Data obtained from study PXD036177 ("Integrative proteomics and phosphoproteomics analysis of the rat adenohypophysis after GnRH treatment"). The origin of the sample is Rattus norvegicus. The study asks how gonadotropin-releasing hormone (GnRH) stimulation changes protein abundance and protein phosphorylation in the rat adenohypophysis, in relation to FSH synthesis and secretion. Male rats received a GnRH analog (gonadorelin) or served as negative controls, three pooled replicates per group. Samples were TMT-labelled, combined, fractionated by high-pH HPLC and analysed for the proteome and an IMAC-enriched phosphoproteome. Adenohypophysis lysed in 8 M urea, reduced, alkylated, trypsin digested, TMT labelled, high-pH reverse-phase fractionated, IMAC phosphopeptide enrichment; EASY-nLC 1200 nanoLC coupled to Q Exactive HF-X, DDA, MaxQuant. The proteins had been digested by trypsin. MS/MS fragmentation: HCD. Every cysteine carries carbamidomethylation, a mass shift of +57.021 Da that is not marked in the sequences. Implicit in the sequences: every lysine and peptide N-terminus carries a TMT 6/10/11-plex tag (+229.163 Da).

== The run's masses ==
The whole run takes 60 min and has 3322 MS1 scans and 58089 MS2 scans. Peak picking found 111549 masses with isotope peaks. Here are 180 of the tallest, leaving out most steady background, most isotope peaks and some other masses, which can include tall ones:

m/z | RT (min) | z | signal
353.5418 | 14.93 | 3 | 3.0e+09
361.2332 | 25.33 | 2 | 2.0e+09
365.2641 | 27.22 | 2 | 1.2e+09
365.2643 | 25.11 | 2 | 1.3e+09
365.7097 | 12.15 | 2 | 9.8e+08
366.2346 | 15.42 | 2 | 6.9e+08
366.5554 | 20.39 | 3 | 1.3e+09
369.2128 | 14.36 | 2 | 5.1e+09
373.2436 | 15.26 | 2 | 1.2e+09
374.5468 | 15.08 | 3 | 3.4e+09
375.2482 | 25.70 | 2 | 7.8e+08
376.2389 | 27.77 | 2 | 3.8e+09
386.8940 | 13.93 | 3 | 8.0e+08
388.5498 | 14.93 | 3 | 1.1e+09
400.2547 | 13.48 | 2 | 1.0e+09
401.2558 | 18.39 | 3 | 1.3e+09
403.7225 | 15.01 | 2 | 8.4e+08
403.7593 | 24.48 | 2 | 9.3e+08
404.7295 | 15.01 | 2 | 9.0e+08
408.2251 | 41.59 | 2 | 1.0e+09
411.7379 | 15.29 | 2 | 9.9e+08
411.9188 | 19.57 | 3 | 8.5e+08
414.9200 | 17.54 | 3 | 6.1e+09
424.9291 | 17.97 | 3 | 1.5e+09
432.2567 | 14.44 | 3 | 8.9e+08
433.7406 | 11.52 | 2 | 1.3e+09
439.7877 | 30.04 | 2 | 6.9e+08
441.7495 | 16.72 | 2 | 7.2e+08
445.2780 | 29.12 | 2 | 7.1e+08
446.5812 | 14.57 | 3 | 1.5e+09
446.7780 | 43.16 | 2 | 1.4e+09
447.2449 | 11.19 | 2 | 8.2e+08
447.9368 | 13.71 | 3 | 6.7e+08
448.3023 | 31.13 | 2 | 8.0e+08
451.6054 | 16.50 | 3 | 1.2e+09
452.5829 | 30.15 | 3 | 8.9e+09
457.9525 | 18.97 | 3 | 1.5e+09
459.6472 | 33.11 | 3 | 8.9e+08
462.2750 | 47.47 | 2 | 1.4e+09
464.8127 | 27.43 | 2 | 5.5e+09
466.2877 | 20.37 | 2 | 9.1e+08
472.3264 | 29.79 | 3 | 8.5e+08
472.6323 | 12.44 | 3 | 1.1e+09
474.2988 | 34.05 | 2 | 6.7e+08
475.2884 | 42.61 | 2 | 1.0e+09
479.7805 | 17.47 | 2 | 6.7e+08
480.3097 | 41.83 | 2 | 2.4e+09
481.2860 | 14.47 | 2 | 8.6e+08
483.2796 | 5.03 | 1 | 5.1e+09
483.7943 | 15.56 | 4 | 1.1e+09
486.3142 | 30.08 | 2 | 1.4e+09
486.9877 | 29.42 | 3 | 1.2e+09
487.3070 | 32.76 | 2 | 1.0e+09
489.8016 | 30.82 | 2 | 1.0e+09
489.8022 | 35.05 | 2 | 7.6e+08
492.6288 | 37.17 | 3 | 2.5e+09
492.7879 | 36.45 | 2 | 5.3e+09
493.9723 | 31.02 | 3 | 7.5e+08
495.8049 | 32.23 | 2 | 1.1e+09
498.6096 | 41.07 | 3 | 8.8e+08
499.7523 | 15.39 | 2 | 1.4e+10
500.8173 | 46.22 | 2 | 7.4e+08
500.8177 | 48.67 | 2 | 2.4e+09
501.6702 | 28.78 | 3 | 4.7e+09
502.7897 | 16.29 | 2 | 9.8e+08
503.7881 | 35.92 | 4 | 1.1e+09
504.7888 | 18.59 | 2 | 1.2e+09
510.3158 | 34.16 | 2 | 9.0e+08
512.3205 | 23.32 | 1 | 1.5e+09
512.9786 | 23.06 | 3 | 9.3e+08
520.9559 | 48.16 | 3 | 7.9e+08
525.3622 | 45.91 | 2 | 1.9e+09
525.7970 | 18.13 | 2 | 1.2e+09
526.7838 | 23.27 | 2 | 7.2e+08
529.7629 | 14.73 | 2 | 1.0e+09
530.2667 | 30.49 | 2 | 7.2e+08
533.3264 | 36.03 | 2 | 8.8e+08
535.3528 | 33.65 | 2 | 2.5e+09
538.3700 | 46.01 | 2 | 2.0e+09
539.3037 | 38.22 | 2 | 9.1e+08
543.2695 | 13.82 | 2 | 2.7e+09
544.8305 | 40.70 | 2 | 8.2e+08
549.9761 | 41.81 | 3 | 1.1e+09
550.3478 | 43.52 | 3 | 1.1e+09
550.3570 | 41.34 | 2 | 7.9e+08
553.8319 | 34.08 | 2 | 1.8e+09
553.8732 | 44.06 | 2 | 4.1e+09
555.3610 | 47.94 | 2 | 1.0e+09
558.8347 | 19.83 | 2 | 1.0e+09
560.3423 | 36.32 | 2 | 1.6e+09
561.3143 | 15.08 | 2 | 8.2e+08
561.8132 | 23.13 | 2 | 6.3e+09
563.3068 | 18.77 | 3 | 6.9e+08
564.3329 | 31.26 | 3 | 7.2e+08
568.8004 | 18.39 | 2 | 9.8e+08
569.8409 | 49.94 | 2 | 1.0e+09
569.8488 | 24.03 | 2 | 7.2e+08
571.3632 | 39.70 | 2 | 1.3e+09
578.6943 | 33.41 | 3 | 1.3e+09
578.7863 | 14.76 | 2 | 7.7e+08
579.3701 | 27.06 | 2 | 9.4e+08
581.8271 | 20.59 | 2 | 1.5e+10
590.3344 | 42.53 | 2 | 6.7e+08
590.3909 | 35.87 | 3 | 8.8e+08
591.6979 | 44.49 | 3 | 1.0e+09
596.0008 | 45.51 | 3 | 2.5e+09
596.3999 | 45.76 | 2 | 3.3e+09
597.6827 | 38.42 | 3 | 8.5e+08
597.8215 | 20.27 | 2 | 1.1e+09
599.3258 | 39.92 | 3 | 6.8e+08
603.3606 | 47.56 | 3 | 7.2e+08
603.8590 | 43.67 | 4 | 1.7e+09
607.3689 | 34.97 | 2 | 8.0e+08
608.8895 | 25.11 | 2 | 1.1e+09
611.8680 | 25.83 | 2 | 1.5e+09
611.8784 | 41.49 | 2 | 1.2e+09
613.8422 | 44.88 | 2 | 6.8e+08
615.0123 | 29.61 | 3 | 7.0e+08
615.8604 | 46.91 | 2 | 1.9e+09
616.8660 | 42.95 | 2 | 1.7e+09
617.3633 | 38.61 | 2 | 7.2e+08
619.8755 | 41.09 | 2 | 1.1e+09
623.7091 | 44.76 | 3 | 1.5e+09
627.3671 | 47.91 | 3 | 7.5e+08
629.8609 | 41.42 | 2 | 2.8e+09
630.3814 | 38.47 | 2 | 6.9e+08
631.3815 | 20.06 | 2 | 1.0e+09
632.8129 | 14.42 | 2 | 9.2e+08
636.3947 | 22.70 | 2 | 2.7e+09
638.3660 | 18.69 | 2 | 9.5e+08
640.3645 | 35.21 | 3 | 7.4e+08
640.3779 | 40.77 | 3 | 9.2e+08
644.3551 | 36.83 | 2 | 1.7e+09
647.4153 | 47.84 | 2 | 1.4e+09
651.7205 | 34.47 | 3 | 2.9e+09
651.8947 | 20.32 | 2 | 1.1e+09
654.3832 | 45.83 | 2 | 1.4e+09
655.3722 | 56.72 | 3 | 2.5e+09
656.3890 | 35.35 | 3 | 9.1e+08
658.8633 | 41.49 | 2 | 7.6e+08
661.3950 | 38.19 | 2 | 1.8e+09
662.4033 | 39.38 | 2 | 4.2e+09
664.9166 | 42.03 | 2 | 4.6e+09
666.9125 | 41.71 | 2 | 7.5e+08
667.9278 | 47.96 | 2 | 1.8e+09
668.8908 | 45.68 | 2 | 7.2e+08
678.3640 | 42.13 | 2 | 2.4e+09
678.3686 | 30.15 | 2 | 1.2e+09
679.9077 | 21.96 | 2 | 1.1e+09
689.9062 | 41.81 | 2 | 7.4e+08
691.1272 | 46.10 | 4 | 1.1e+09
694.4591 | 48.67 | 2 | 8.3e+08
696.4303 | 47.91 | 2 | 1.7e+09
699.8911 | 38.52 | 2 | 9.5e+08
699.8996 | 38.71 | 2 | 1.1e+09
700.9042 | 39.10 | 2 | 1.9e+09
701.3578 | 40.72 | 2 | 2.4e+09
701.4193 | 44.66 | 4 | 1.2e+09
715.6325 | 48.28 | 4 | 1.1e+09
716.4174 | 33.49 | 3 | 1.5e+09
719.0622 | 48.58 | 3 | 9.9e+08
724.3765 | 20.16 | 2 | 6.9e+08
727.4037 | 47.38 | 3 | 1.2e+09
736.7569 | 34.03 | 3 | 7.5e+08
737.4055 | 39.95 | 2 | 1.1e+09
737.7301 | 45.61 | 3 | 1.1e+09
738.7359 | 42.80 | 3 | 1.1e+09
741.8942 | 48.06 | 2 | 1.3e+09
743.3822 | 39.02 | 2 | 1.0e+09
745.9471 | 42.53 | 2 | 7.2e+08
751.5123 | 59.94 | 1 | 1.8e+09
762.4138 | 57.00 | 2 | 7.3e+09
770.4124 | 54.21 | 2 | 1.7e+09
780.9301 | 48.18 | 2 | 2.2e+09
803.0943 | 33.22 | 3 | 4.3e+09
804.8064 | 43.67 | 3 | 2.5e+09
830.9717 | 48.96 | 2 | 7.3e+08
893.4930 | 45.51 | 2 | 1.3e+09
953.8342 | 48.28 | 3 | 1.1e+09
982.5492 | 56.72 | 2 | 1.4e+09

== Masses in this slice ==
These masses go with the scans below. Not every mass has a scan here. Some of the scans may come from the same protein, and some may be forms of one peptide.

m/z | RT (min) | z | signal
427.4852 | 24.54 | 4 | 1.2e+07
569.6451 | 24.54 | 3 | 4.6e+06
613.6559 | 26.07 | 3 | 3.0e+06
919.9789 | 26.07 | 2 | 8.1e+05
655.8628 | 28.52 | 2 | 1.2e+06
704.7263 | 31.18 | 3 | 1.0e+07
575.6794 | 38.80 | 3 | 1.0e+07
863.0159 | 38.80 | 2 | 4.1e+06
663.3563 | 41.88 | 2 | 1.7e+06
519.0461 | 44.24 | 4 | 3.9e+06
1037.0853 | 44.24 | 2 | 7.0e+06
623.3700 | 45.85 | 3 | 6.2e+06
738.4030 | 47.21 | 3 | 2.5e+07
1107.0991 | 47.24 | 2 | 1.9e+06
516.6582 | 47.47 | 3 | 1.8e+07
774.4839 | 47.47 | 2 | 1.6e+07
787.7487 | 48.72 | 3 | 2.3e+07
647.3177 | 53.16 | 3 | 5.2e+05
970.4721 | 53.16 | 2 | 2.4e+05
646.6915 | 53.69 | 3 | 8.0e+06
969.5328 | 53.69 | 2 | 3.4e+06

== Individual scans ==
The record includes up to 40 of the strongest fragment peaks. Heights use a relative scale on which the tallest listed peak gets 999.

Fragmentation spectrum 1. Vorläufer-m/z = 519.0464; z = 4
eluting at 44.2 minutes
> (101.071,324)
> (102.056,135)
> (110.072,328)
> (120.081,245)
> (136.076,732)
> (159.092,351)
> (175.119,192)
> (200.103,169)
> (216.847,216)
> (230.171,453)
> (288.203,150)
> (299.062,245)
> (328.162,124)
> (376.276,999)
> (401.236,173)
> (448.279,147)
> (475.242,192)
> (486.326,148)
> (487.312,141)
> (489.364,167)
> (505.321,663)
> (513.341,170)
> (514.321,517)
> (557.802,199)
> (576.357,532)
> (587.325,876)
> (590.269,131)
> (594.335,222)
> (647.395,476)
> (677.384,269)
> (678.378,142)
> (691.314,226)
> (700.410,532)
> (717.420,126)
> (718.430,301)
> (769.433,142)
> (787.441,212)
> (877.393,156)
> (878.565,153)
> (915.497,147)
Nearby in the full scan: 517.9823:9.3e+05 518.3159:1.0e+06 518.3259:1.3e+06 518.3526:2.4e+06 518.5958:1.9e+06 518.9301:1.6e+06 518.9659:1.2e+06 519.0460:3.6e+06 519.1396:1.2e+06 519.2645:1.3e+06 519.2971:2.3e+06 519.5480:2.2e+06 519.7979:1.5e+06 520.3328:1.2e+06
Candidate peptides: {"IEDLSQQAQLAAAEK": "confident, 99%"}
Peak assignments: {"101.071": "imm(Q)", "102.056": "imm(E)", "200.103": "internal QA", "230.171": "cleaved tag", "328.162": "internal QQA", "376.276": "y1", "487.312": "y2-H2O", "505.321": "y2", "576.357": "y3", "587.325": "b3", "647.395": "y4", "678.378": "y11-H2O 2+", "700.410": "b4", "718.430": "y5", "769.433": "b5-H2O", "787.441": "b5", "915.497": "b6"}

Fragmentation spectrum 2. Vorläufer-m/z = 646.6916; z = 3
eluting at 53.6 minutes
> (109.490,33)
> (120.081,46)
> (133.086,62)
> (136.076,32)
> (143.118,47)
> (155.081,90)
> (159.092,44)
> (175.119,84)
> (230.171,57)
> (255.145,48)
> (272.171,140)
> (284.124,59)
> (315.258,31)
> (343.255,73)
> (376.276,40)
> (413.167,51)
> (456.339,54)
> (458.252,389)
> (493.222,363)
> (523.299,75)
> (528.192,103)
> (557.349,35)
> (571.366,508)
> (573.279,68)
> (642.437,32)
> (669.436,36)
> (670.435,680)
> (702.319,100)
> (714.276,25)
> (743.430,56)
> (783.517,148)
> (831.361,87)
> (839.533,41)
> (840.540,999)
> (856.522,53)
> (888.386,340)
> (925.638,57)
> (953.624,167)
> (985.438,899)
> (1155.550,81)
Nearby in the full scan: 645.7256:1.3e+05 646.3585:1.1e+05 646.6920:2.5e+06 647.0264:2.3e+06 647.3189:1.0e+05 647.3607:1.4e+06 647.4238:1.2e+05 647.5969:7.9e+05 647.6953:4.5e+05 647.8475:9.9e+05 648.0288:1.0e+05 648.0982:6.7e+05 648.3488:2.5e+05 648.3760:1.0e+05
Candidate peptides: {"ILDVIGLPGEEDWPR": "confident, 99%"}
Peak assignments: {"155.081": "internal PG", "159.092": "imm(W)", "175.119": "y1", "230.171": "cleaved tag", "255.145": "y2-NH3", "272.171": "y2", "284.124": "internal PGE", "315.258": "a1", "343.255": "b1", "413.167": "internal PGEE", "456.339": "b2", "458.252": "y3", "493.222": "y8 2+", "528.192": "internal PGEED", "571.366": "b3", "573.279": "y4", "642.437": "a4", "670.435": "b4", "702.319": "y5", "714.276": "internal PGEEDW", "783.517": "b5", "831.361": "y6", "840.540": "b6", "888.386": "y7", "953.624": "b7", "985.438": "y8", "1155.550": "y10"}

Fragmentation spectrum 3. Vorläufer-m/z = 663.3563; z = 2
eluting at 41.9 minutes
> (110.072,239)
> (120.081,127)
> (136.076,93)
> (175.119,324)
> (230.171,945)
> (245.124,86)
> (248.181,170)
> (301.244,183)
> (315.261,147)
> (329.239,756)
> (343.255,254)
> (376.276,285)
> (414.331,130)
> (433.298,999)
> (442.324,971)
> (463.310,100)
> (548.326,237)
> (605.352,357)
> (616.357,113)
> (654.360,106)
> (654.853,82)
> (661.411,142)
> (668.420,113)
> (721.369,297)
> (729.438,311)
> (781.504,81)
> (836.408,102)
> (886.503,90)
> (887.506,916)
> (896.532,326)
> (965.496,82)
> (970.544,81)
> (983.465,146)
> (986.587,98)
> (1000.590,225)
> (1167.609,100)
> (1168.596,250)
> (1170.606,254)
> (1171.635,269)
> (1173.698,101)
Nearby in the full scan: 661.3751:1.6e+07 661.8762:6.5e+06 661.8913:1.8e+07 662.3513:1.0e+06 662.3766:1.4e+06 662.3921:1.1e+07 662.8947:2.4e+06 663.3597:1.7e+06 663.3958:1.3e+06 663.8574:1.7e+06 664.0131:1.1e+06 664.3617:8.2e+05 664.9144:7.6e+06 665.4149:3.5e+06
Candidate peptides: {"LFDVCTVSR": "probable, 90%"}
Peak assignments: {"120.081": "imm(F)", "175.119": "y1", "230.171": "cleaved tag", "245.124": "y2-NH3", "315.261": "a1", "343.255": "b1", "605.352": "b3", "654.360": "prec-H2O 2+", "654.853": "prec-NH3 2+", "721.369": "y6", "965.496": "b6", "983.465": "y8"}

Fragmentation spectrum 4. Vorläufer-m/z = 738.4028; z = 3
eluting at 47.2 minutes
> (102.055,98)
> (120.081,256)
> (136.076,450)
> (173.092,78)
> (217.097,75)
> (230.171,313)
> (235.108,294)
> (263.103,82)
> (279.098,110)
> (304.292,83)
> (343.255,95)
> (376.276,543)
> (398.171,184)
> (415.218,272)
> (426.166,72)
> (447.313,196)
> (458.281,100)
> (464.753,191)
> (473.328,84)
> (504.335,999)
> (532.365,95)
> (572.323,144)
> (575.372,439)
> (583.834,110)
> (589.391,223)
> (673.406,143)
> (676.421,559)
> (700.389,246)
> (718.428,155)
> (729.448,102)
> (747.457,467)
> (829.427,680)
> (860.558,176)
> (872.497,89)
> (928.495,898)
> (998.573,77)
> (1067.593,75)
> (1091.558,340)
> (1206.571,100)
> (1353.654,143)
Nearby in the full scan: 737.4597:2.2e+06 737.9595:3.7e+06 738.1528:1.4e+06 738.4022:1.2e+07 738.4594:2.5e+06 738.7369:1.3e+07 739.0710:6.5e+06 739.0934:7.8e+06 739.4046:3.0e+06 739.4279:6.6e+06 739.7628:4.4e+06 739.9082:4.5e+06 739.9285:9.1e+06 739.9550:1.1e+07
Candidate peptides: {"DINQEVYN[Deamidated]FLATAGAK": "confident, 98%"}
Peak assignments: {"102.055": "imm(E)", "120.081": "imm(F)", "136.076": "imm(Y)", "173.092": "internal AT", "230.171": "cleaved tag", "235.108": "internal N[Deamidated]F-CO", "263.103": "internal N[Deamidated]F", "279.098": "internal YN[Deamidated]", "376.276": "y1", "426.166": "internal YN[Deamidated]F", "447.313": "y2", "458.281": "b2", "504.335": "y3", "572.323": "b3", "575.372": "y4", "676.421": "y5", "700.389": "b4", "729.448": "y6-H2O", "747.457": "y6", "829.427": "b5", "928.495": "b6", "1091.558": "b7", "1353.654": "b9"}

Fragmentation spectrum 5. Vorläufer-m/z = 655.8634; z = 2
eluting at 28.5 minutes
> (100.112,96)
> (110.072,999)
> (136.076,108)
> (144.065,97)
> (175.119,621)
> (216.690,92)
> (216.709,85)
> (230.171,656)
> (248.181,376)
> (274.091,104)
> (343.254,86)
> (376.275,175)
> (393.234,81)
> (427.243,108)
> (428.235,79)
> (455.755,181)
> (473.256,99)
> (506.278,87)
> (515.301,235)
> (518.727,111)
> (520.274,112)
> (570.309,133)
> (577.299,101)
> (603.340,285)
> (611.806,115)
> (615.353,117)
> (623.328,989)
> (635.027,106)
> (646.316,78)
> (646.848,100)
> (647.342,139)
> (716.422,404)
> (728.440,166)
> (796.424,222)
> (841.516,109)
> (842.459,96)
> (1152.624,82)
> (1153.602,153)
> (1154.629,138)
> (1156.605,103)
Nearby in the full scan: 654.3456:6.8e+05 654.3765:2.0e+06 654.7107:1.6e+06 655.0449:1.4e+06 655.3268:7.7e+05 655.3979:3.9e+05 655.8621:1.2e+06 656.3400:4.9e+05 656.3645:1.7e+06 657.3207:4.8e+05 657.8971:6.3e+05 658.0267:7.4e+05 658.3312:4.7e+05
Candidate peptides: {"GLDFLHSHR": "probable, 90%"}
Peak assignments: {"110.072": "imm(H)", "175.119": "y1", "230.171": "cleaved tag", "515.301": "b3", "646.848": "prec-H2O 2+", "647.342": "prec-NH3 2+", "796.424": "y6"}

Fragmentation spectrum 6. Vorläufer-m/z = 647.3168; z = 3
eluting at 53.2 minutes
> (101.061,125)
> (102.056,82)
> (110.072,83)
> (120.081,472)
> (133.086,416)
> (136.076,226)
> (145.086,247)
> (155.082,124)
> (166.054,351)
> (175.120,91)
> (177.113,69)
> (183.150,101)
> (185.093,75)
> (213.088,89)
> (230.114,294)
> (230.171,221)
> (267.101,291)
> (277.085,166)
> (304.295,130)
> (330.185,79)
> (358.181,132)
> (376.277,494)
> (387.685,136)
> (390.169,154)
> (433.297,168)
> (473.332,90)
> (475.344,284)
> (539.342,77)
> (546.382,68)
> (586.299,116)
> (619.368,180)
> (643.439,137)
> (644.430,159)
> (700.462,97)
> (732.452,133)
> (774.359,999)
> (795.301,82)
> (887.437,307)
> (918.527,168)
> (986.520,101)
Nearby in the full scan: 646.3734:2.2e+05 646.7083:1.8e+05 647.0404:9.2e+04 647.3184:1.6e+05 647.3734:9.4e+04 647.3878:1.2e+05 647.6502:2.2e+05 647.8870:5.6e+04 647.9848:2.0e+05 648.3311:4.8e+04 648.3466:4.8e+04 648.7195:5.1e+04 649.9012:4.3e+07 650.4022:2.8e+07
Candidate peptides: {"NNSNDIVNAIM[Oxidation]ELTM[Oxidation]": "probable, 90%"}
Peak assignments: {"102.056": "imm(E)", "166.054": "y1", "230.171": "cleaved tag", "267.101": "y2", "390.169": "internal IM[Oxidation]E", "774.359": "b5", "887.437": "b6", "986.520": "b7"}

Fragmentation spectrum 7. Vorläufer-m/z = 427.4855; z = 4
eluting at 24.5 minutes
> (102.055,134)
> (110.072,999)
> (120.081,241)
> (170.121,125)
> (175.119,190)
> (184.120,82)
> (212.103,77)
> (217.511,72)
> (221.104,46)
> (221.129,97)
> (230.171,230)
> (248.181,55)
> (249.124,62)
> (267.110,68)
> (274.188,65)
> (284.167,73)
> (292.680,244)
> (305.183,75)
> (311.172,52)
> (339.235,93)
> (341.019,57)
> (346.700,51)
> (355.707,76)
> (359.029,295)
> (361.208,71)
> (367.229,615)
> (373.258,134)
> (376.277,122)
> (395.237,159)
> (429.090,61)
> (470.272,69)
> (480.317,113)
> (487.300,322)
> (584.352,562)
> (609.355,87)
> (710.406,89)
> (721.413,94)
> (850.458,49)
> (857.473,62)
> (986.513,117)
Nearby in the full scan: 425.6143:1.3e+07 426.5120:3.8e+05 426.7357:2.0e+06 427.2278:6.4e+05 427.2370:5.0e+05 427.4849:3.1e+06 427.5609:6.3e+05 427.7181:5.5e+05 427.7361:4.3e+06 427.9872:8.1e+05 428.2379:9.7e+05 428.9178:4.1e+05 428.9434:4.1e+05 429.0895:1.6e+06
Candidate peptides: {"HLETFEHPNVVR": "confident, 99%"}
Peak assignments: {"102.055": "imm(E)", "110.072": "imm(H)", "120.081": "imm(F)", "175.119": "y1", "184.120": "b1 2+", "212.103": "internal PN", "221.129": "internal TF-CO", "230.171": "cleaved tag", "249.124": "internal TF", "267.110": "internal EH", "274.188": "y2", "284.167": "y5-NH3 2+", "292.680": "y5 2+", "305.183": "b3 2+", "311.172": "internal PNV", "339.235": "a1", "346.700": "b4-H2O 2+", "355.707": "b4 2+", "361.208": "y6 2+", "367.229": "b1", "373.258": "y3", "470.272": "y4-NH3", "480.317": "b2", "487.300": "y4", "584.352": "y5", "609.355": "b3", "710.406": "b4", "721.413": "y6", "850.458": "y7", "857.473": "b5", "986.513": "b6"}

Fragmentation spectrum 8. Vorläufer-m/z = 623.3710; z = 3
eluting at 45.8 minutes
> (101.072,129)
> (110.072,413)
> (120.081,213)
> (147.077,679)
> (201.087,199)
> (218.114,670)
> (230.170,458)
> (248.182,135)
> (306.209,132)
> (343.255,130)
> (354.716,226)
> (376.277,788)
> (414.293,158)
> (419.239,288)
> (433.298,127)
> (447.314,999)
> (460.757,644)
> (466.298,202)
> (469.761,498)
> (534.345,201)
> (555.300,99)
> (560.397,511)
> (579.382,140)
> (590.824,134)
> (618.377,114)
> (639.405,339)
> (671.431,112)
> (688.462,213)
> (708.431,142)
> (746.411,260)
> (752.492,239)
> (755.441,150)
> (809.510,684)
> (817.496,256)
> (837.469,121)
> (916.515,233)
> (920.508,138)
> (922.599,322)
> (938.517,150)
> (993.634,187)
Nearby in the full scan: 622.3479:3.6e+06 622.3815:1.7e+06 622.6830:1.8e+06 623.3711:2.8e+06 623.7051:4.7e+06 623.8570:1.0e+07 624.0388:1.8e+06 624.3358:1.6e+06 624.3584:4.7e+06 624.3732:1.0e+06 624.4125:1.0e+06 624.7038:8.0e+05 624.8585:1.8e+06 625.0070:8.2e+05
Candidate peptides: {"VHLEETIEQLAK": "confident, 99%"}
Peak assignments: {"101.072": "imm(Q)", "110.072": "imm(H)", "230.170": "cleaved tag", "354.716": "b4 2+", "376.277": "y1", "419.239": "b5 2+", "447.314": "y2", "460.757": "b6-H2O 2+", "466.298": "b2", "469.761": "b6 2+", "560.397": "y3", "579.382": "b3", "590.824": "b8 2+", "671.431": "y4-NH3", "688.462": "y4", "708.431": "b4", "817.496": "y5", "837.469": "b5", "920.508": "b6-H2O", "938.517": "b6"}

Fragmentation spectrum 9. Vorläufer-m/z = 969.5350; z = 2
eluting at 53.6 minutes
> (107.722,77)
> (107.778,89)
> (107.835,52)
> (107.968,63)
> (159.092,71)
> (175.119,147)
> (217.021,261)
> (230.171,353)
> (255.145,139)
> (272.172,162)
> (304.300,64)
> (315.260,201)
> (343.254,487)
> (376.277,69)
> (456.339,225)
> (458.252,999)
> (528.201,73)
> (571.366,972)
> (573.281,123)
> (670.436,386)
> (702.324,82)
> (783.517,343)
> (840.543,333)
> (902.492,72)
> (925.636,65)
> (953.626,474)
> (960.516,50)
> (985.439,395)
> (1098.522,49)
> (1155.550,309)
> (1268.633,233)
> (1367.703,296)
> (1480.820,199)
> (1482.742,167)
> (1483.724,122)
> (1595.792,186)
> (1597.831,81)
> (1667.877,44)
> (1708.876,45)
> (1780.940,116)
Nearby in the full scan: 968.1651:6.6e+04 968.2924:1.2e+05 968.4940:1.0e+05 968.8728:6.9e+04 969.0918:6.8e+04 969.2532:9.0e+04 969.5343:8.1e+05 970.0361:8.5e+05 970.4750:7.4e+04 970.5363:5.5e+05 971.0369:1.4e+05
The same neutral mass as scan 2, at another charge and at about the same time. Recurring here: scan 2's b7, y1, y2, y3, y4, y5, y8 and y10.
Candidate peptides: {"ILDVIGLPGEEDWPR": "confident, 99%"}
Peak assignments: {"159.092": "imm(W)", "175.119": "y1", "230.171": "cleaved tag", "255.145": "y2-NH3", "272.172": "y2", "315.260": "a1", "343.254": "b1", "456.339": "b2", "458.252": "y3", "571.366": "b3", "573.281": "y4", "670.436": "b4", "702.324": "y5", "783.517": "b5", "840.543": "b6", "925.636": "a7", "953.626": "b7", "960.516": "prec-H2O 2+", "985.439": "y8", "1098.522": "y9", "1155.550": "y10", "1268.633": "y11", "1367.703": "y12", "1480.820": "b12", "1482.742": "y13", "1595.792": "y14"}

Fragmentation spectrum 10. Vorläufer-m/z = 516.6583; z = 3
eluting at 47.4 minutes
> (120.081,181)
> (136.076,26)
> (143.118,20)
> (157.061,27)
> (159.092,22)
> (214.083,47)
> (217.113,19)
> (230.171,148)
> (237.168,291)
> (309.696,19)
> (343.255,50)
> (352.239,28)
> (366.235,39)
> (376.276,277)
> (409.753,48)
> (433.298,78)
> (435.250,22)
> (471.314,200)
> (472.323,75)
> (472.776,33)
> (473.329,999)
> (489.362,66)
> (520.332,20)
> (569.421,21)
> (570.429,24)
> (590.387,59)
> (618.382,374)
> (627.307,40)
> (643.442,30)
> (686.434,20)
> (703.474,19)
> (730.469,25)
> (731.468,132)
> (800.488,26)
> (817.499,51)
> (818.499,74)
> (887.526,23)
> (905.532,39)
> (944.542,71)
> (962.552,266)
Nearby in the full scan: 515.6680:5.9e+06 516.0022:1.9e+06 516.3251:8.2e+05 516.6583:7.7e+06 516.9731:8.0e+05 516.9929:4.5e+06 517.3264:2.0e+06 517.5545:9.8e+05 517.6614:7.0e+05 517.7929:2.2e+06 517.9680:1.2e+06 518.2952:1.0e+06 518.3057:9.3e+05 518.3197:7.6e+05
Candidate peptides: {"LQFISSGLPK": "confident, 99%"}
Peak assignments: {"120.081": "imm(F)", "230.171": "cleaved tag", "237.168": "y2 2+", "343.255": "b1", "376.276": "y1", "471.314": "b2", "473.329": "y2", "590.387": "a3", "618.382": "b3", "643.442": "y4", "703.474": "a4", "730.469": "y5", "731.468": "b4", "800.488": "b5-H2O", "817.499": "y6", "818.499": "b5", "887.526": "b6-H2O", "905.532": "b6", "944.542": "b7-H2O", "962.552": "b7"}

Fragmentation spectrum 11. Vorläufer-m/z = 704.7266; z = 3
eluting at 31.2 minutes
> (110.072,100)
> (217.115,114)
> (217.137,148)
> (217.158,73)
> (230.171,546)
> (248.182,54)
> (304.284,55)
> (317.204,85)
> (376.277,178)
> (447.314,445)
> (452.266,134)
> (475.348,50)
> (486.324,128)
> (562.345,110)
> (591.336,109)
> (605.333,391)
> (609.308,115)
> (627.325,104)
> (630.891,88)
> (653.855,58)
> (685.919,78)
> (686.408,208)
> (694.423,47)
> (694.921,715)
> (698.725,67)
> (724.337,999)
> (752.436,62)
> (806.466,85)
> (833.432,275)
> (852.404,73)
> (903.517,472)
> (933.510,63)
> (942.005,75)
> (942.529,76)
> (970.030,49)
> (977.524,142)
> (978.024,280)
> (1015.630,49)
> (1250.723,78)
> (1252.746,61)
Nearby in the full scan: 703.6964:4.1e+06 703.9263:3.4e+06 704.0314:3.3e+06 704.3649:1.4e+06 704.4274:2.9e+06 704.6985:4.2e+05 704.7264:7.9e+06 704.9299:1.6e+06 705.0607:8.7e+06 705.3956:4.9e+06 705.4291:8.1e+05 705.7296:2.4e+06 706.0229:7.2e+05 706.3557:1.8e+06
Candidate peptides: {"SYEN[Deamidated]QKPPFDAK": "confident, 99%"}
Peak assignments: {"230.171": "cleaved tag", "317.204": "b1", "376.277": "y1", "447.314": "y2", "452.266": "y6 2+", "486.324": "internal QK", "562.345": "y3", "605.333": "b6 2+", "609.308": "b3", "630.891": "y7 2+", "653.855": "b7 2+", "685.919": "y8-H2O 2+", "686.408": "y8-NH3 2+", "694.921": "y8 2+", "698.725": "prec-H2O 3+", "724.337": "b4", "752.436": "y9 2+", "806.466": "y5", "833.432": "b10 2+", "852.404": "b5", "903.517": "y6"}

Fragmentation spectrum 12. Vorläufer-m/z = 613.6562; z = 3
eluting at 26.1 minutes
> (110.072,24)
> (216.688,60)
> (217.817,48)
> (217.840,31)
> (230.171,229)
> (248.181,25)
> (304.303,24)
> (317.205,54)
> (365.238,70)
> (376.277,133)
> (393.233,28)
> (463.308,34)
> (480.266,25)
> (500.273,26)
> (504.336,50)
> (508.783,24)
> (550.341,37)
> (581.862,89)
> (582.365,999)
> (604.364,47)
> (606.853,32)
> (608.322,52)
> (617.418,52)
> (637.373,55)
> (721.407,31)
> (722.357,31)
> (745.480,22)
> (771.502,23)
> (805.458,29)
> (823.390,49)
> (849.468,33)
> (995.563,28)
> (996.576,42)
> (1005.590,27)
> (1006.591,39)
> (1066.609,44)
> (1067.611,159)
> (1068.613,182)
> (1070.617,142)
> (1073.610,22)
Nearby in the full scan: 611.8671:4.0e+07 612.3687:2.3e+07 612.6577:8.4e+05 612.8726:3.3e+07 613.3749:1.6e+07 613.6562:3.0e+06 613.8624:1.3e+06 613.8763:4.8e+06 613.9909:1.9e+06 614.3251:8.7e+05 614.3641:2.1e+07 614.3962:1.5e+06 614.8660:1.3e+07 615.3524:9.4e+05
Candidate peptides: {"AFCNTPGGPASSSK": "probable, 90%"}
Peak assignments: {"230.171": "cleaved tag", "376.277": "y1", "463.308": "y2", "500.273": "y9-NH3 2+", "508.783": "y9 2+", "550.341": "y3", "637.373": "y4", "722.357": "b4", "805.458": "y6"}

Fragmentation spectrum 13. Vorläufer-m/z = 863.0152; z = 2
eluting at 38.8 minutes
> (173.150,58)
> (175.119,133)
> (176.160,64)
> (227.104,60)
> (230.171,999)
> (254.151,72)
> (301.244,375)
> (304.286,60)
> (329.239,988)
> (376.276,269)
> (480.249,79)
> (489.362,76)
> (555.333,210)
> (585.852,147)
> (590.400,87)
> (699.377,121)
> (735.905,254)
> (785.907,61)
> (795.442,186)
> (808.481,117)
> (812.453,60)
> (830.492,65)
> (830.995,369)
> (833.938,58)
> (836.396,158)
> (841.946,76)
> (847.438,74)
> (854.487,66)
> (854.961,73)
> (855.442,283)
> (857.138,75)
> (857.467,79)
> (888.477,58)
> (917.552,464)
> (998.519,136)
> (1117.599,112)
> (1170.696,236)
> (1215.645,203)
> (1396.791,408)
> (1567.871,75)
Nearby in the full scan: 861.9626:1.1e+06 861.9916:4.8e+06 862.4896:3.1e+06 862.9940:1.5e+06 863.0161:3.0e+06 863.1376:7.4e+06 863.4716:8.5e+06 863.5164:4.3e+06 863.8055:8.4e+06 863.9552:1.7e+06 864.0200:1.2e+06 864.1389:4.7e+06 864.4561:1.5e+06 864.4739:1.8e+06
Candidate peptides: {"VPEPGVPTETIK": "confident, 99%"}
Peak assignments: {"227.104": "internal PE", "230.171": "cleaved tag", "254.151": "internal PGV", "301.244": "a1", "329.239": "b1", "376.276": "y1", "480.249": "internal PEPGV", "489.362": "y2", "555.333": "b3", "585.852": "y9 2+", "808.481": "b6", "917.552": "y6", "1117.599": "b9-H2O", "1170.696": "y9", "1396.791": "y11"}

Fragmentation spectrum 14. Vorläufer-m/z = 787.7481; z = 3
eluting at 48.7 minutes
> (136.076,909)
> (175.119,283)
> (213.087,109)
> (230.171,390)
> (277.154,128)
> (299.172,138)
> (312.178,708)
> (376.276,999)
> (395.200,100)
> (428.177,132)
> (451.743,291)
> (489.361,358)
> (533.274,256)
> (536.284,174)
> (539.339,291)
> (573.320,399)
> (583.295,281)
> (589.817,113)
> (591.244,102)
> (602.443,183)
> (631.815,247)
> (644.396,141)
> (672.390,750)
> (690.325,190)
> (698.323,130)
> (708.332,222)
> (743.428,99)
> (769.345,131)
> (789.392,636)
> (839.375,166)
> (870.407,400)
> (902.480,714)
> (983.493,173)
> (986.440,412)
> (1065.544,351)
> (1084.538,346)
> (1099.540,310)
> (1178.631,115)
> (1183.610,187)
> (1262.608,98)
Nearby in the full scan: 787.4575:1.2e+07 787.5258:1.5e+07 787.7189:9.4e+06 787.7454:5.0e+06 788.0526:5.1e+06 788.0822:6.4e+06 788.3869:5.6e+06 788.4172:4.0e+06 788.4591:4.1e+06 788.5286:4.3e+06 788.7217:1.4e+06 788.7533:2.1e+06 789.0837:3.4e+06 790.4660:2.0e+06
Candidate peptides: {"DGSSGGVIYLVTITADGVDHR": "confident, 99%"}
Peak assignments: {"136.076": "imm(Y)", "175.119": "y1", "230.171": "cleaved tag", "277.154": "internal IY", "312.178": "y2", "583.295": "y5", "690.325": "b6", "698.323": "y6", "789.392": "b7", "870.407": "y8", "902.480": "b8", "983.493": "y9", "1065.544": "b9", "1084.538": "y10", "1178.631": "b10", "1183.610": "y11"}

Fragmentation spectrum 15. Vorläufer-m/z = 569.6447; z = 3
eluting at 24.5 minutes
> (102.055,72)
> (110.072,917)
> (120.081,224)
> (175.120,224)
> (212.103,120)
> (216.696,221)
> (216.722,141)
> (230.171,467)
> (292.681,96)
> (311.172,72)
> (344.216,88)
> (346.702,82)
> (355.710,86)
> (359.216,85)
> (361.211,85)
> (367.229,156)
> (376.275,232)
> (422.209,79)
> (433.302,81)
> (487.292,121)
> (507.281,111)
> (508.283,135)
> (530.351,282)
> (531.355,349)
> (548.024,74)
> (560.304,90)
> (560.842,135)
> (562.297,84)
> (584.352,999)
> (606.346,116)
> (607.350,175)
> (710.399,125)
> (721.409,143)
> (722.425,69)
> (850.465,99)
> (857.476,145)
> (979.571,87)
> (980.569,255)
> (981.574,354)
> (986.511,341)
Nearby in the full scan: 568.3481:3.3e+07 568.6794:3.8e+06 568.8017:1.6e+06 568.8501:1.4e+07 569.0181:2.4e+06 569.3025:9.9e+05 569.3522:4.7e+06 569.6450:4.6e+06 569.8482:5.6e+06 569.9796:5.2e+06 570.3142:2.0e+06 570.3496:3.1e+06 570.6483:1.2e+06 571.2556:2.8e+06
Same neutral mass as scan 7, at another charge and at about the same time. Shared peaks include scan 7's b6, y1, y4, y5, y5 2+, y6, y6 2+ and y7.
Candidate peptides: {"HLETFEHPNVVR": "confident, 99%"}
Peak assignments: {"102.055": "imm(E)", "110.072": "imm(H)", "120.081": "imm(F)", "175.120": "y1", "212.103": "internal PN", "230.171": "cleaved tag", "292.681": "y5 2+", "311.172": "internal PNV", "346.702": "b4-H2O 2+", "355.710": "b4 2+", "361.211": "y6 2+", "367.229": "b1", "487.292": "y4", "562.297": "b7 2+", "584.352": "y5", "710.399": "b4", "721.409": "y6", "850.465": "y7", "857.476": "b5", "986.511": "b6"}

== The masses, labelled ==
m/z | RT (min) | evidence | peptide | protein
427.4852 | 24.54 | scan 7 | HLETFEHPNVVR | Cdk6
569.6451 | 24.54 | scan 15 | HLETFEHPNVVR | Cdk6
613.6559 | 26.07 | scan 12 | AFCNTPGGPASSSK | Osbp2
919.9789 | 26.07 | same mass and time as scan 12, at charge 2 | AFCNTPGGPASSSK | Osbp2
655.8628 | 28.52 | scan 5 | GLDFLHSHR | Cdk6
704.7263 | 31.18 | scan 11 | SYEN[Deamidated]QKPPFDAK | Por
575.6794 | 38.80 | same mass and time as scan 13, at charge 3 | VPEPGVPTETIK | Cdk6
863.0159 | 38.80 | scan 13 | VPEPGVPTETIK | Cdk6
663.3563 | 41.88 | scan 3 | LFDVCTVSR | Cdk6
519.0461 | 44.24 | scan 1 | IEDLSQQAQLAAAEK | Naca
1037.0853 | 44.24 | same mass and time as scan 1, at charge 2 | IEDLSQQAQLAAAEK | Naca
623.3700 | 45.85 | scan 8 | VHLEETIEQLAK | Osbp2
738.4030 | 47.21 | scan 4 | DINQEVYN[Deamidated]FLATAGAK | Aco2
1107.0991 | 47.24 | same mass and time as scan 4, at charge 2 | DINQEVYN[Deamidated]FLATAGAK | Aco2
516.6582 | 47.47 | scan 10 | LQFISSGLPK | Aco2
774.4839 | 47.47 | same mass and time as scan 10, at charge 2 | LQFISSGLPK | Aco2
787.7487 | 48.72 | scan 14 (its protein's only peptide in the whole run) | DGSSGGVIYLVTITADGVDHR | Psmb9 (rests on one peptide)
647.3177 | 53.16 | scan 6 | NNSNDIVNAIM[Oxidation]ELTM[Oxidation] | Naca
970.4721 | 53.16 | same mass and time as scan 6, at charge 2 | NNSNDIVNAIM[Oxidation]ELTM[Oxidation] | Naca
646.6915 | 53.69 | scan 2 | ILDVIGLPGEEDWPR | Cdk6
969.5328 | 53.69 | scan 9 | ILDVIGLPGEEDWPR | Cdk6

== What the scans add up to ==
- Scans 1 and 6: 2 peptides of Nascent polypeptide associated complex subunit alpha (Naca, M0R9L0). These scans cover residues 2076-2090 and 2149-2163 of its 2163 residues.
- Scans 2, 3, 5, 7, 9, 13 and 15: 5 peptides of cyclin-dependent kinase (Cdk6, A6K295). These scans cover residues 67-87, 112-123, 132-140 and 231-245 of its 326 residues.
- Scans 4 and 10: 2 peptides of Aconitate hydratase, mitochondrial (Aco2, Q9ER34). These scans cover residues 108-117 and 145-160 of its 780 residues.
- Scans 8 and 12: 2 peptides of Oxysterol-binding protein (Osbp2, D3ZHG4). These scans cover residues 383-394 and 402-415 of its 947 residues.